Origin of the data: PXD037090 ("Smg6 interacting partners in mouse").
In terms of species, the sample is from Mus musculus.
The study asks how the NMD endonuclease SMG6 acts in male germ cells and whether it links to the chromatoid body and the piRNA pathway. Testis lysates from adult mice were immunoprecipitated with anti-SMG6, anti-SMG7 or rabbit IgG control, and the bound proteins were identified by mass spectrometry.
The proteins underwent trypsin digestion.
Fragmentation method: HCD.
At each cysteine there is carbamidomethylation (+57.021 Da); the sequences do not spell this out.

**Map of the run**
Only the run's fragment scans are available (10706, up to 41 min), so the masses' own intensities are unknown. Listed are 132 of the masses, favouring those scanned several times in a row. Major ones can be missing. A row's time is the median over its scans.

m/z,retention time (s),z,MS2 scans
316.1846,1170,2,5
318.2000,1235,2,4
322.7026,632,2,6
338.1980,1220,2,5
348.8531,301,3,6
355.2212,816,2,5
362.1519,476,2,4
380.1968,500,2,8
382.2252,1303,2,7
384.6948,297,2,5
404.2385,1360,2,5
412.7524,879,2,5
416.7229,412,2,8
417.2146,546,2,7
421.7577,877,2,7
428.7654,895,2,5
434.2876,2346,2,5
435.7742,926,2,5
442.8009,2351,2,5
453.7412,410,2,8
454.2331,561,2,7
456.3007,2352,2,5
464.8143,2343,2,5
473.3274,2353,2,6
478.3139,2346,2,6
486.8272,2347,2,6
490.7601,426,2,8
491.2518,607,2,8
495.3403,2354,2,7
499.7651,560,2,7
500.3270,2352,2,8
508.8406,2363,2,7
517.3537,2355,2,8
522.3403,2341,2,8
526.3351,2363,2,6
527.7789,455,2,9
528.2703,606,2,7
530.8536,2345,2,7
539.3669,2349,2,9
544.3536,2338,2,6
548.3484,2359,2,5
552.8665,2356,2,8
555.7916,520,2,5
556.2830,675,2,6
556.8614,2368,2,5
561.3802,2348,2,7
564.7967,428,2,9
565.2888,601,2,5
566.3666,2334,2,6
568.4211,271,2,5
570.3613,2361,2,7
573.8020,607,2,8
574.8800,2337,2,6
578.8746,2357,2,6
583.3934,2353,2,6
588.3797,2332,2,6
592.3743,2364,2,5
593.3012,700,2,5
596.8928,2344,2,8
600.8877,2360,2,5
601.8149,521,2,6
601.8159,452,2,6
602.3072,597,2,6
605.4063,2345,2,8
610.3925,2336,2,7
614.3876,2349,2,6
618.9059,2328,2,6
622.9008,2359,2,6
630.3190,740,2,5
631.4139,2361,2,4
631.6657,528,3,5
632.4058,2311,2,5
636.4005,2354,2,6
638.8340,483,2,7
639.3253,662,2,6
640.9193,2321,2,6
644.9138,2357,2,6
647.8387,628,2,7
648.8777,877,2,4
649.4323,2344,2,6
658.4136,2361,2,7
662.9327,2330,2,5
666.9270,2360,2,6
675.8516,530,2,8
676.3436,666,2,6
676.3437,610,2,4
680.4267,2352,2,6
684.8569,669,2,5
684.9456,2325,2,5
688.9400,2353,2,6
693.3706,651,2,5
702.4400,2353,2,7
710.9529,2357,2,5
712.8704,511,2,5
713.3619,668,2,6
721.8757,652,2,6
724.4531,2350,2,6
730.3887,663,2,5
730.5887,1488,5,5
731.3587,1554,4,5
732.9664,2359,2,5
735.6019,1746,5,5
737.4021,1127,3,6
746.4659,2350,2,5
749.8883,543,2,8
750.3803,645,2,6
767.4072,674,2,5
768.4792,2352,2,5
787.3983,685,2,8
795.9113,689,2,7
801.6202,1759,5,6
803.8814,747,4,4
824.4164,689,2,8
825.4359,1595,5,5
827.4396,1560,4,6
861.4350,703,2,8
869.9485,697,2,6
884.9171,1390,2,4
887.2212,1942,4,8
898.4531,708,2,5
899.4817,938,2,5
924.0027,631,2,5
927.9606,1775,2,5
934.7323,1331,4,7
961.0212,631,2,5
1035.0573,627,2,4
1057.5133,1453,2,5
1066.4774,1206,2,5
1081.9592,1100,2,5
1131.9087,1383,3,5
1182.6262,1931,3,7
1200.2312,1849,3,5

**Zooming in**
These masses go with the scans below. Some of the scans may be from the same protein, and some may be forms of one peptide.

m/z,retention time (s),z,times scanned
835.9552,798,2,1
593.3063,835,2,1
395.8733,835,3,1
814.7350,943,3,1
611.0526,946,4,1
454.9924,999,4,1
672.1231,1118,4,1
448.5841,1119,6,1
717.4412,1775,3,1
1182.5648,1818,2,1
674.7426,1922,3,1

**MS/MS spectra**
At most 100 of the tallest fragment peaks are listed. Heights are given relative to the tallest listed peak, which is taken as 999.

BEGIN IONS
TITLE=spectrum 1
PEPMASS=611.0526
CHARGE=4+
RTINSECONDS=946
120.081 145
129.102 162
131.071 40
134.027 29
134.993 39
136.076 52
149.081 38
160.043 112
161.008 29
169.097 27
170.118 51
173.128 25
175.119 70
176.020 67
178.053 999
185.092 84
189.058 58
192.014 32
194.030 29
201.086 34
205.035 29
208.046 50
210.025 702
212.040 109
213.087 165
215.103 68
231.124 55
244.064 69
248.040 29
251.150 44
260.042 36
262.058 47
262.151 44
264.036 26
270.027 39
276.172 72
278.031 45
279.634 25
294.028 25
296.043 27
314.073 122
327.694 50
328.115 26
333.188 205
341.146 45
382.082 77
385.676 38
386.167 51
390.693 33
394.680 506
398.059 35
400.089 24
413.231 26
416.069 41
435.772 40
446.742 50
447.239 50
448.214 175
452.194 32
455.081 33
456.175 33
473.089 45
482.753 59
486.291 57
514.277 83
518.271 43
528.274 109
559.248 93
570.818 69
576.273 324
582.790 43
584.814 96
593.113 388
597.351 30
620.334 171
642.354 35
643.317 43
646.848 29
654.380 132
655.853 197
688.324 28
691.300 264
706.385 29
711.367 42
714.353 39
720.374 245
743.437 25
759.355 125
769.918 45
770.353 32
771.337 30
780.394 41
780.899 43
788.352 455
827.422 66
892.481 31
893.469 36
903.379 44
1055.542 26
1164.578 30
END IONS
Rank 1: FKHLATGHYLAAEVDPDQDASR - near certain, 99%
From: a variant or close relative of Inositol 1,4,5-trisphosphate-gated calcium channel ITPR1 (Itpr1, P11881)
Fragment assignments: 120.081 immonium F, 136.076 immonium Y, 175.119 y1+, 185.092 internal-DP-CO, 201.086 internal-AE, 213.087 internal-DP, 215.103 internal-VD, 251.150 internal-HL, 262.151 y2+, 276.172 b2+, 279.634 y5-H2O++, 328.115 internal-DPD, 333.188 y3+, 341.146 internal-PDQ, 385.676 y7-H2O++, 386.167 y7-NH3++, 394.680 y7++, 413.231 b3+, 446.742 b8++, 447.239 b8++ isotope, 448.214 y4+, 452.194 y8++, 456.175 internal-DPDQ, 528.274 b9++, 559.248 y5-NH3+, 576.273 y5+, 584.814 b10++, 597.351 b5+, 620.334 b11++, 646.848 b12-H2O++, 655.853 b12++, 691.300 y6+, 711.367 b13-H2O++, 720.374 b13++, 788.352 y7+, 827.422 b15++, 892.481 b8+, 903.379 y8+, 1055.542 b9+

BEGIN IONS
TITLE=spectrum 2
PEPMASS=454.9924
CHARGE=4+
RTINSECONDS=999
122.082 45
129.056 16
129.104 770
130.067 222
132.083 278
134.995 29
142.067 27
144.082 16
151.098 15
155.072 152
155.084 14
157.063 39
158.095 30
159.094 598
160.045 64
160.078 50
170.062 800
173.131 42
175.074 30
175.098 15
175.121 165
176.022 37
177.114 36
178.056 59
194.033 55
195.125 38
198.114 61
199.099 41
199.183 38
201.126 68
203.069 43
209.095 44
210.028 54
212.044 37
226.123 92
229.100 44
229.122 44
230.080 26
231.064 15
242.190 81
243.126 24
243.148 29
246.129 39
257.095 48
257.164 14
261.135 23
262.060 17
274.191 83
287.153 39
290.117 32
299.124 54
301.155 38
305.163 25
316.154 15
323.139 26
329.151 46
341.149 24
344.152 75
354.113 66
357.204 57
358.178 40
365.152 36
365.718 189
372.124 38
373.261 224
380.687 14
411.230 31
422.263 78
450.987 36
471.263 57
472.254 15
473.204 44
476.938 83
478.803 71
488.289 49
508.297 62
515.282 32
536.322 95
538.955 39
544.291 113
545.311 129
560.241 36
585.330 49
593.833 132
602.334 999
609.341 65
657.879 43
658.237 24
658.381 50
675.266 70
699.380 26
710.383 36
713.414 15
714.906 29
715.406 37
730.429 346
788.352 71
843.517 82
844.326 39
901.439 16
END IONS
Rank 1: WSDNKDDILKGGDVVR - very likely, 90%
From: Inositol 1,4,5-trisphosphate-gated calcium channel ITPR1 (Itpr1, P11881)
Fragment assignments: 158.095 y1-NH3+, 159.094 immonium W, 175.074 internal-SD-CO, 175.121 y1+, 201.126 internal-DI-CO, 203.069 internal-SD, 229.122 internal-DI, 230.080 internal-DN, 231.064 internal-DD, 242.190 internal-LK, 243.148 internal-NK, 246.129 a2+, 257.164 y2-NH3+, 274.191 y2+, 329.151 internal-GGDV, 344.152 internal-DDI, 357.204 y7-NH3++, 358.178 internal-DNK, 365.152 b6-NH3++, 365.718 y7++, 373.261 y3+, 422.263 y8++, 471.263 y4-NH3+, 473.204 internal-DNKD, 476.938 y13+++, 478.803 y9++, 488.289 y4+, 515.282 y14+++, 536.322 y10++, 544.291 y15+++, 545.311 y5+, 593.833 y11++, 602.334 y6+, 657.879 y12++, 658.381 y12++ isotope, 714.906 y13++, 715.406 y13++ isotope, 730.429 y7+, 843.517 y8+, 844.326 b7-NH3+

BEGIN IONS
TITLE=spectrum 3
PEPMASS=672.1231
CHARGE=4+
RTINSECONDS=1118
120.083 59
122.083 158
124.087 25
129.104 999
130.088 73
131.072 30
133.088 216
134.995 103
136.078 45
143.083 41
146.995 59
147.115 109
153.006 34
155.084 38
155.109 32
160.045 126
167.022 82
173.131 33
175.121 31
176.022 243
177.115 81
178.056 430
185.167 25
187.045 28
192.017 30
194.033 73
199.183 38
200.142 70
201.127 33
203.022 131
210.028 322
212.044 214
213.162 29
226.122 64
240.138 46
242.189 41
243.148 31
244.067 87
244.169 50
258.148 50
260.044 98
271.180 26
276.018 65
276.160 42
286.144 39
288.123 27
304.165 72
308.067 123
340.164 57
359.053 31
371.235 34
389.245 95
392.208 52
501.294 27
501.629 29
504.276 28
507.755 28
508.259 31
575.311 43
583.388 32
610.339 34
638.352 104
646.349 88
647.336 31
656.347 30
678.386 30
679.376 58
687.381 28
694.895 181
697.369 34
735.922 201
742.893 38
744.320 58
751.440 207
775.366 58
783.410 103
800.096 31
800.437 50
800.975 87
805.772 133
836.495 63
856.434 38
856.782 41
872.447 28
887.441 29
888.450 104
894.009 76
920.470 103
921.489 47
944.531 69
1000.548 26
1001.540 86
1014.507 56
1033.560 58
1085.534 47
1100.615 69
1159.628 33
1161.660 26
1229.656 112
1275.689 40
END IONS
Rank 1: AAKPGANSTTDAVLLNKLHHAADLEK - very likely, 90%
From: Inositol 1,4,5-trisphosphate-gated calcium channel ITPR1 (Itpr1, P11881)
Fragment assignments: 129.104 y1-H2O+, 130.088 y1-NH3+, 143.083 b2+, 147.115 y1+, 226.122 internal-PGA, 240.138 b6-NH3++, 258.148 y2-H2O+, 271.180 b3+, 276.160 y2+, 286.144 internal-DAV, 288.123 internal-TDA, 340.164 internal-PGAN, 371.235 y3-H2O+, 389.245 y3+, 392.208 y7++, 501.294 y13+++, 501.629 y13+++ isotope, 504.276 y4+, 507.755 b11++, 508.259 b11++ isotope, 575.311 y5+, 610.339 b7+, 638.352 y11++, 646.349 y6+, 694.895 y12++, 697.369 b8+, 751.440 y13++, 783.410 y7+, 800.975 y14++, 805.772 y23+++, 836.495 y15++, 894.009 y16++, 920.470 y8+, 944.531 y17++, 1014.507 b11+, 1033.560 y9+, 1085.534 b12+, 1159.628 y22++, 1161.660 y10+, 1275.689 y11+

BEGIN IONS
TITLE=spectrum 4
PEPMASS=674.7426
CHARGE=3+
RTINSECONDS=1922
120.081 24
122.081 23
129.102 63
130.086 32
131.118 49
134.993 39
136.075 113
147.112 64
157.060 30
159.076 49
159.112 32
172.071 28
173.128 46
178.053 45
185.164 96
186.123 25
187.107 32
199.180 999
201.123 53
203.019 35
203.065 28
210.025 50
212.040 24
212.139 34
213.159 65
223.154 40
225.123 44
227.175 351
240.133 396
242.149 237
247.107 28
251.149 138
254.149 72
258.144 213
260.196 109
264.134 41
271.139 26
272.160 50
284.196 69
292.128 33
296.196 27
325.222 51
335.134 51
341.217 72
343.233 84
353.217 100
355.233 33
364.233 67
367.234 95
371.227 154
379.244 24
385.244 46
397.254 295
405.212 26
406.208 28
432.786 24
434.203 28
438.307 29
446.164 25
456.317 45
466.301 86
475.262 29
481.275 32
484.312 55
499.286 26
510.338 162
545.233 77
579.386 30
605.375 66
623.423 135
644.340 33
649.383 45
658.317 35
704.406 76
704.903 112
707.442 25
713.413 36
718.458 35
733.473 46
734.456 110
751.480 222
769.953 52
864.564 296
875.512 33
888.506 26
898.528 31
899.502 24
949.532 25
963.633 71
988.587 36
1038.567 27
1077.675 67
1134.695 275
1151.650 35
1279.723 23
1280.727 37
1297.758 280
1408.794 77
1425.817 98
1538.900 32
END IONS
Rank 1: LLGTVIQYGNVIQLLHLK - near certain, 99%
From: Inositol 1,4,5-trisphosphate-gated calcium channel ITPR1 (Itpr1, P11881)
Fragment assignments: 129.102 y1-H2O+, 130.086 y1-NH3+, 136.075 immonium Y, 147.112 y1+, 159.076 internal-GT, 172.071 internal-GN, 173.128 internal-TV-CO, 185.164 internal-VI-CO, 199.180 a2+, 201.123 internal-TV, 213.159 internal-VI, 223.154 internal-LH-CO, 227.175 b2+, 240.133 internal-GTV-H2O, 242.149 internal-IQ, 251.149 internal-LH, 254.149 internal-LGT-H2O, 258.144 internal-GTV, 260.196 y2+, 264.134 internal-QY-CO, 271.139 internal-GNV, 272.160 internal-LGT, 284.196 b3+, 292.128 internal-QY, 335.134 internal-YGN, 341.217 internal-VIQ, 355.233 internal-IQL, 364.233 internal-LLH, 367.234 b4-H2O+, 371.227 internal-LGTV, 379.244 y3-H2O+, 385.244 b4+, 397.254 y3+, 405.212 internal-IQY, 432.786 y7++, 434.203 internal-YGNV, 456.317 a5+, 466.301 b5-H2O+, 484.312 b5+, 510.338 y4+, 579.386 b6-H2O+, 623.423 y5+, 649.383 y11++, 704.903 y12-NH3++, 707.442 b7-H2O+, 713.413 y12++, 734.456 y6-NH3+, 751.480 y6+, 769.953 y13++, 864.564 y7+, 898.528 y16++, 963.633 y8+, 1077.675 y9+, 1134.695 y10+, 1280.727 y11-NH3+, 1297.758 y11+, 1408.794 y12-NH3+, 1425.817 y12+, 1538.900 y13+

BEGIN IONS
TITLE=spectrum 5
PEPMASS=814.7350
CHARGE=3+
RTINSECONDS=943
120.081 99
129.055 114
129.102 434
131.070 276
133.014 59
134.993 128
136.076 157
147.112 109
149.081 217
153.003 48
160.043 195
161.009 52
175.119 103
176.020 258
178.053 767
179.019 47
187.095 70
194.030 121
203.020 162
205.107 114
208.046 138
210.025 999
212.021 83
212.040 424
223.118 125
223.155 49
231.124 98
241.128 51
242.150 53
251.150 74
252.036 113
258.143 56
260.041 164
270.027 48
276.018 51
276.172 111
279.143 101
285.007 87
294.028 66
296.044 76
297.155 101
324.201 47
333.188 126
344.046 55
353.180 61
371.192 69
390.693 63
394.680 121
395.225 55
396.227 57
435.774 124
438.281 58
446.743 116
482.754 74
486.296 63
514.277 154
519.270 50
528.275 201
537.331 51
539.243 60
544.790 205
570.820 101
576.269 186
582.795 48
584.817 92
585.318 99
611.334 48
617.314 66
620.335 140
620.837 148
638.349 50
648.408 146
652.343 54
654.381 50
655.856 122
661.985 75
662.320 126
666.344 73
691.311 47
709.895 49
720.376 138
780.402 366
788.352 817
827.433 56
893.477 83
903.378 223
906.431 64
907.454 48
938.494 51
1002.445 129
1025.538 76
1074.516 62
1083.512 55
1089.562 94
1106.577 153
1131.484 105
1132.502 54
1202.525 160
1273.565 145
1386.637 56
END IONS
Rank 1: FKHLATGHYLAAEVDPDQDASR via the M+1 peak - near certain, 99%
From: a variant or close relative of Inositol 1,4,5-trisphosphate-gated calcium channel ITPR1 (Itpr1, P11881)
Fragment assignments: 120.081 immonium F, 136.076 immonium Y, 175.119 y1+, 276.172 b2+, 333.188 y3+, 371.192 internal-AAEV, 394.680 y7++, 395.225 b3-H2O+, 446.743 b8++, 519.270 b9-H2O++, 528.275 b9++, 576.269 y5+, 584.817 b10++, 585.318 b10++ isotope, 611.334 b11-H2O++, 620.335 b11++, 620.837 b11++ isotope, 655.856 b12++, 720.376 b13++, 788.352 y7+, 827.433 b15++, 903.378 y8+, 1002.445 y9+, 1074.516 y20-H2O++, 1083.512 y20++, 1131.484 y10+, 1202.525 y11+, 1273.565 y12+, 1386.637 y13+

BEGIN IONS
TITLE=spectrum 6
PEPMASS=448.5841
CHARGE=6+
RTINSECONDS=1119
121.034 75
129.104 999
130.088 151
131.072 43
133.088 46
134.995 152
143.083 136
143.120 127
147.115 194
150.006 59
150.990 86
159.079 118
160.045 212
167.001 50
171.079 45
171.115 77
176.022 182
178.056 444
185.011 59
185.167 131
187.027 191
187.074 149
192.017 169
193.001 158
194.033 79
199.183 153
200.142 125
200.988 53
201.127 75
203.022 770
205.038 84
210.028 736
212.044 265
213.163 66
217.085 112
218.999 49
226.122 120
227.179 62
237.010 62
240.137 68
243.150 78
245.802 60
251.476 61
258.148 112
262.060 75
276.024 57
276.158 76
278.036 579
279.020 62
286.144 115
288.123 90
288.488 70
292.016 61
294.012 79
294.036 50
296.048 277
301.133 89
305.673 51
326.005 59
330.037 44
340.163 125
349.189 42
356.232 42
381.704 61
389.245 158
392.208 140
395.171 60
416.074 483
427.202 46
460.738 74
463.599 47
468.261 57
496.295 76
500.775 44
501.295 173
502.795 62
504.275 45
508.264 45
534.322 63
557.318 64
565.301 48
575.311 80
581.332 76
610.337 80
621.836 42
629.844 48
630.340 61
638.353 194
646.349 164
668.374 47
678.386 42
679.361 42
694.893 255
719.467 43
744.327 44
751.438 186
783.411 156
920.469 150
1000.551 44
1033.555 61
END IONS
Rank 1: AAKPGANSTTDAVLLNKLHHAADLEK via the M+1 peak - near certain, 99%
From: Inositol 1,4,5-trisphosphate-gated calcium channel ITPR1 (Itpr1, P11881)
Fragment assignments: 129.104 y1-H2O+, 130.088 y1-NH3+, 143.083 b2+, 147.115 y1+, 226.122 internal-PGA, 240.137 b6-NH3++, 258.148 y2-H2O+, 276.158 y2+, 286.144 internal-DAV, 288.123 internal-TDA, 305.673 b7++, 349.189 b8++, 356.232 internal-LNK, 389.245 y3+, 392.208 y7++, 395.171 internal-HAAD, 427.202 internal-PGANS, 460.738 y8++, 463.599 y12+++, 496.295 b6+, 501.295 y13+++, 504.275 y4+, 534.322 y14+++, 575.311 y5+, 581.332 y10++, 610.337 b7+, 629.844 y11-NH3++, 630.340 y11-NH3++ isotope, 638.353 y11++, 646.349 y6+, 679.361 b8-H2O+, 694.893 y12++, 751.438 y13++, 783.411 y7+, 920.469 y8+, 1033.555 y9+

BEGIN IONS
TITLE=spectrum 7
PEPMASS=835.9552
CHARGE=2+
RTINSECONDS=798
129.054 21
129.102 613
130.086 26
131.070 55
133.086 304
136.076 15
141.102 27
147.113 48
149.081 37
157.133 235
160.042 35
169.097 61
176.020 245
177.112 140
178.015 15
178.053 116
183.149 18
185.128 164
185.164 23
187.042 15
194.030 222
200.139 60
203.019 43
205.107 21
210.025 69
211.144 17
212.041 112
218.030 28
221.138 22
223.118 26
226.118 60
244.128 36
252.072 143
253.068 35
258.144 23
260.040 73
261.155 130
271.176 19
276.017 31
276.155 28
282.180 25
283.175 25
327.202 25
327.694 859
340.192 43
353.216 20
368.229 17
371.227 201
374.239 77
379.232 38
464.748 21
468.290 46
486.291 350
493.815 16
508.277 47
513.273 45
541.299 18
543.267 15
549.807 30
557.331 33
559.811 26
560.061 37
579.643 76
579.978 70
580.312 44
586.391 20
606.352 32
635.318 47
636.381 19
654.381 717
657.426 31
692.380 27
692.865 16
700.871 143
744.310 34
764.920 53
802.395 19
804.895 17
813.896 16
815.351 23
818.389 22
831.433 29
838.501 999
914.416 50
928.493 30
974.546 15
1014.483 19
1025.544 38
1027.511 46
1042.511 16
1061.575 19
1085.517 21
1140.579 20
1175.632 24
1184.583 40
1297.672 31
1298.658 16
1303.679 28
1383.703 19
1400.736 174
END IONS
Compared with scan 3, the neutral mass is about 1014.57 Da lighter. Recurring here: that scan's b3+, b12+ and y1+.
Rank 1: AAKPGANSTTDAVLLNK - very likely, 90%
From: Inositol 1,4,5-trisphosphate-gated calcium channel ITPR1 (Itpr1, P11881)
Fragment assignments: 129.102 y1-H2O+, 130.086 y1-NH3+, 147.113 y1+, 244.128 y2-NH3+, 261.155 y2+, 271.176 b3+, 368.229 b4+, 374.239 y3+, 543.267 b12++, 586.391 y5+, 657.426 y6+, 700.871 y14++, 764.920 y15++, 974.546 y9+, 1014.483 b11+, 1061.575 y10+, 1085.517 b12+, 1175.632 y11+, 1184.583 b13+, 1297.672 b14+, 1303.679 y13+, 1383.703 y14-NH3+, 1400.736 y14+

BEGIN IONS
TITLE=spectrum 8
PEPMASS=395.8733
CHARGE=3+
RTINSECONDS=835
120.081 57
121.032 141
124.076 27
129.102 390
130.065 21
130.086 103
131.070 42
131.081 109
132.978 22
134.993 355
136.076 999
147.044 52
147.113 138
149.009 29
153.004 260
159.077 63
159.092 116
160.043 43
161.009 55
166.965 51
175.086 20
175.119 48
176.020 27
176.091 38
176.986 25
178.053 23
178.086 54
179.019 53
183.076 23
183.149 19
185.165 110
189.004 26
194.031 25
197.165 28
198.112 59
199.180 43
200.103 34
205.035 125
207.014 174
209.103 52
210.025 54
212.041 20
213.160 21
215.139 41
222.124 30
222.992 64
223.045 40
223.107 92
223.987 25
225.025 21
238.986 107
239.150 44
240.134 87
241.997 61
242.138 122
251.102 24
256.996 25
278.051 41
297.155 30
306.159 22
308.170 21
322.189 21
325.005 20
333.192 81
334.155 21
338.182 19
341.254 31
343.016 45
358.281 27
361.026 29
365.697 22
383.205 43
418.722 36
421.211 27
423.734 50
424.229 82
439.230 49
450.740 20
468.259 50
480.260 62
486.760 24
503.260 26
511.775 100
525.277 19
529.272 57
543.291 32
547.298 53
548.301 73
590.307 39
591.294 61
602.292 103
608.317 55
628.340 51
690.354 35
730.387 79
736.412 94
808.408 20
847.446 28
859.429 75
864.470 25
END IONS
Rank 1: YSAQKQFWK - near certain, 99%
From: Inositol 1,4,5-trisphosphate-gated calcium channel ITPR1 (Itpr1, P11881)
Fragment assignments: 120.081 immonium F, 129.102 y1-H2O+, 130.086 y1-NH3+, 136.076 immonium Y, 147.113 y1+, 159.092 immonium W, 223.107 a2+, 251.102 b2+, 333.192 y2+, 424.229 y6-NH3++, 468.259 y7++, 480.260 y3+, 503.260 y8-NH3++, 511.775 y8++, 590.307 y4-H2O+, 591.294 y4-NH3+, 608.317 y4+, 736.412 y5+, 847.446 y6-NH3+, 864.470 y6+

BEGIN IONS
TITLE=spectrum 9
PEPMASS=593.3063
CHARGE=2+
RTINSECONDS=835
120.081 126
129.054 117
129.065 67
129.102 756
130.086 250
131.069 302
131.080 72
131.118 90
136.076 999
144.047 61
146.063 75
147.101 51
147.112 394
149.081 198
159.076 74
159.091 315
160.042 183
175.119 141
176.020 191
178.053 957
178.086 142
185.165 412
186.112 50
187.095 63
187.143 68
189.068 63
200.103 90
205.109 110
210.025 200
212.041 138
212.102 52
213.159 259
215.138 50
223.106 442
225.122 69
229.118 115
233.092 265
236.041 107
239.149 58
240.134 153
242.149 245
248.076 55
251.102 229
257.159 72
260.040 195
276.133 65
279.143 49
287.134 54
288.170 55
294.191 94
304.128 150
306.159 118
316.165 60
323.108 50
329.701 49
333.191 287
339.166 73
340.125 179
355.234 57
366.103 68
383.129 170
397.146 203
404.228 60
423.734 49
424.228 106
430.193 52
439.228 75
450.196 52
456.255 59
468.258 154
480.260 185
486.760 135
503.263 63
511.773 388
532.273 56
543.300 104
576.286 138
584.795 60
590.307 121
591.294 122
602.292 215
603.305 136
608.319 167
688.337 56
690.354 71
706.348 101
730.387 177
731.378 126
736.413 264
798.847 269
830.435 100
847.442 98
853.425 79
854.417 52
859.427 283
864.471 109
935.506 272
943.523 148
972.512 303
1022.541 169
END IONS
Same neutral mass as scan 8, at another charge and at about the same time. Recurring here: scan 8's y1+, y2+, y3+, y4+, y5+, y6+, y7++ and y8++.
Rank 1: YSAQKQFWK - near certain, 99%
From: Inositol 1,4,5-trisphosphate-gated calcium channel ITPR1 (Itpr1, P11881)
Fragment assignments: 120.081 immonium F, 129.102 y1-H2O+, 130.086 y1-NH3+, 136.076 immonium Y, 147.112 y1+, 159.091 immonium W, 223.106 a2+, 233.092 b2-H2O+, 251.102 b2+, 287.134 internal-SAQ, 304.128 b3-H2O+, 316.165 y2-NH3+, 333.191 y2+, 404.228 internal-KQF, 424.228 y6-NH3++, 450.196 b4+, 456.255 internal-AQKQ, 468.258 y7++, 480.260 y3+, 503.263 y8-NH3++, 511.773 y8++, 584.795 parent-NH3++, 590.307 y4-H2O+, 591.294 y4-NH3+, 608.319 y4+, 688.337 b6-H2O+, 706.348 b6+, 736.413 y5+, 847.442 y6-NH3+, 853.425 b7+, 864.471 y6+, 935.506 y7+, 1022.541 y8+

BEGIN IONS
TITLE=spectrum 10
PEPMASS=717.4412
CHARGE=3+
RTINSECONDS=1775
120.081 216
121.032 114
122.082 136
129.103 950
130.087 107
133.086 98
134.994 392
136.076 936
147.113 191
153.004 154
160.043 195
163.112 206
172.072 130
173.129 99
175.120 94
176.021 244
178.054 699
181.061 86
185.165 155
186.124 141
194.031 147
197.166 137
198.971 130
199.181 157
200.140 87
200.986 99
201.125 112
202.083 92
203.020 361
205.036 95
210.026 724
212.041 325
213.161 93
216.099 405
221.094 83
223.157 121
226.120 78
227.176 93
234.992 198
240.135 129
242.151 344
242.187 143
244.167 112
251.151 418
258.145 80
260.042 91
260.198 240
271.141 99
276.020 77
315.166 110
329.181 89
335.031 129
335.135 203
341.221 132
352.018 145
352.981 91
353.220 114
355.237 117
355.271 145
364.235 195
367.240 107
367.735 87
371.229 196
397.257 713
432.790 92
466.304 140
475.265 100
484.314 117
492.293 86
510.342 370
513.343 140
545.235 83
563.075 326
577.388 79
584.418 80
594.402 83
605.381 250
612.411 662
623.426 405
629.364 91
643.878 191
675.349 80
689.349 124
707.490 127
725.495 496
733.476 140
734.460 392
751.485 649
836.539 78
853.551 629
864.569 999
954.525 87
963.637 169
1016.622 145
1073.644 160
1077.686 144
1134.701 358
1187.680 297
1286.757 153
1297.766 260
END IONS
Compared with scan 4, this peptide measures about 128.10 Da heavier. Recurring here: scan 4's y5+, y6+, y7+, y7++, y8+, y9+, y10+ and y11+. Shifted by that mass: scan 4's b2+ to 355.271 (b3+ here), b4+ to 513.343 (b5+ here), b5+ to 612.411 (b6+ here).
Rank 1: KLLGTVIQYGNVIQLLHLK - near certain, 99%
From: Inositol 1,4,5-trisphosphate-gated calcium channel ITPR1 (Itpr1, P11881)
Fragment assignments: 129.103 y1-H2O+, 130.087 y1-NH3+, 136.076 immonium Y, 147.113 y1+, 172.072 internal-GN, 173.129 internal-TV-CO, 185.165 internal-VI-CO, 199.181 internal-LL-CO, 201.125 internal-TV, 213.161 internal-VI, 221.094 internal-YG, 223.157 internal-LH-CO, 227.176 internal-LL, 240.135 internal-GTV-H2O, 242.151 internal-IQ, 242.187 b2+, 251.151 internal-LH, 258.145 internal-GTV, 260.198 y2+, 271.141 internal-GNV, 335.135 internal-YGN, 341.221 internal-VIQ, 355.237 internal-IQL, 355.271 b3+, 364.235 internal-LLH, 367.735 y6-NH3++, 371.229 internal-LGTV, 397.257 y3+, 432.790 y7++, 492.293 internal-QLLH, 510.342 y4+, 513.343 b5+, 584.418 a6+, 594.402 b6-H2O+, 612.411 b6+, 623.426 y5+, 643.878 b12++, 707.490 b7-H2O+, 725.495 b7+, 734.460 y6-NH3+, 751.485 y6+, 853.551 b8+, 864.569 y7+, 963.637 y8+, 1016.622 b9+, 1073.644 b10+, 1077.686 y9+, 1134.701 y10+, 1187.680 b11+, 1286.757 b12+, 1297.766 y11+

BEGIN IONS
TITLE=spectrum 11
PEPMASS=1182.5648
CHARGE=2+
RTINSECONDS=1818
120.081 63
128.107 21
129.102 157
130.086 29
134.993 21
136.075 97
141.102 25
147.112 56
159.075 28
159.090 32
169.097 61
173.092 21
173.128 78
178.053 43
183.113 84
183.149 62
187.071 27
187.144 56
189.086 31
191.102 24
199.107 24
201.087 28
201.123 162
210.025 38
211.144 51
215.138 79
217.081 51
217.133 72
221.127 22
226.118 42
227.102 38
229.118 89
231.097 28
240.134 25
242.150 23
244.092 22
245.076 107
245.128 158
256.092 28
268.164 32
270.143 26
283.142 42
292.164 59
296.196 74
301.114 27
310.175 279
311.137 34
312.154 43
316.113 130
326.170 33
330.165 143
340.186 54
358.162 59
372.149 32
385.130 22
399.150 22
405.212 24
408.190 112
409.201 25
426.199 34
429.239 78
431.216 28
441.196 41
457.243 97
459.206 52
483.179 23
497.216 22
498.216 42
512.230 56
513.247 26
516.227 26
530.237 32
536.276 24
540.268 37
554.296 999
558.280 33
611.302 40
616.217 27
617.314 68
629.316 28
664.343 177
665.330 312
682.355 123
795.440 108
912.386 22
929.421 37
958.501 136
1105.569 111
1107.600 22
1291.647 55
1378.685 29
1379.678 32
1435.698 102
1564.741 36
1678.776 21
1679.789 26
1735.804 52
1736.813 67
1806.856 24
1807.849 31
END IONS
Rank 1: VTLDEAGNEGSWFYIQPFYK - near certain, 99%
From: Inositol 1,4,5-trisphosphate-gated calcium channel ITPR1 (Itpr1, P11881)
Fragment assignments: 120.081 immonium F, 129.102 y1-H2O+, 130.086 y1-NH3+, 136.075 immonium Y, 147.112 y1+, 159.075 internal-EG-CO, 159.090 immonium W, 173.092 internal-EA-CO, 173.128 a2+, 183.113 b2-H2O+, 187.071 internal-EG, 187.144 internal-TL-CO, 201.087 internal-EA, 201.123 b2+, 215.138 internal-TL, 217.081 internal-DE-CO, 217.133 internal-PF-CO, 226.118 internal-QP, 229.118 internal-LD, 242.150 internal-IQ, 244.092 internal-NE, 245.076 internal-DE, 245.128 internal-PF, 283.142 internal-FY-CO, 292.164 y2-H2O+, 296.196 b3-H2O+, 301.114 internal-GNE, 310.175 y2+, 311.137 internal-FY, 312.154 internal-TLD-H2O, 316.113 internal-DEA, 330.165 internal-TLD, 358.162 internal-LDE, 372.149 internal-EAGN, 405.212 internal-YIQ, 408.190 internal-PFY, 429.239 b4+, 457.243 y3+, 459.206 internal-TLDE, 497.216 internal-WFY, 540.268 b5-H2O+, 554.296 y4+, 558.280 b5+, 611.302 b6-H2O+, 629.316 b6+, 665.330 y5-NH3+, 682.355 y5+, 795.440 y6+, 912.386 b9-NH3+, 929.421 b9+, 958.501 y7+, 1105.569 y8+, 1291.647 y9+, 1378.685 y10+, 1379.678 y10+ isotope, 1435.698 y11+, 1564.741 y12+, 1678.776 y13+, 1679.789 y13+ isotope, 1735.804 y14+, 1736.813 y14+ isotope, 1806.856 y15+, 1807.849 y15+ isotope

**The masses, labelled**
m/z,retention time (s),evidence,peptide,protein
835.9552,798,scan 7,AAKPGANSTTDAVLLNK,Itpr1
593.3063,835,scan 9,YSAQKQFWK,Itpr1
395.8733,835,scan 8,YSAQKQFWK,Itpr1
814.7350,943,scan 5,FKHLATGHYLAAEVDPDQDASR via the M+1 peak,a variant or close relative of Itpr1
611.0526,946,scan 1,FKHLATGHYLAAEVDPDQDASR,a variant or close relative of Itpr1
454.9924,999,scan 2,WSDNKDDILKGGDVVR,Itpr1
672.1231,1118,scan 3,AAKPGANSTTDAVLLNKLHHAADLEK,Itpr1
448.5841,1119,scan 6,AAKPGANSTTDAVLLNKLHHAADLEK via the M+1 peak,Itpr1
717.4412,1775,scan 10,KLLGTVIQYGNVIQLLHLK,Itpr1
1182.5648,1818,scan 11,VTLDEAGNEGSWFYIQPFYK,Itpr1
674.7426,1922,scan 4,LLGTVIQYGNVIQLLHLK,Itpr1

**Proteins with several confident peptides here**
- Scans 1, 2, 3, 4, 5, 6, 7, 8, 9, 10 and 11: 8 peptides of Inositol 1,4,5-trisphosphate-gated calcium channel ITPR1 (Itpr1, P11881) or of its close relatives.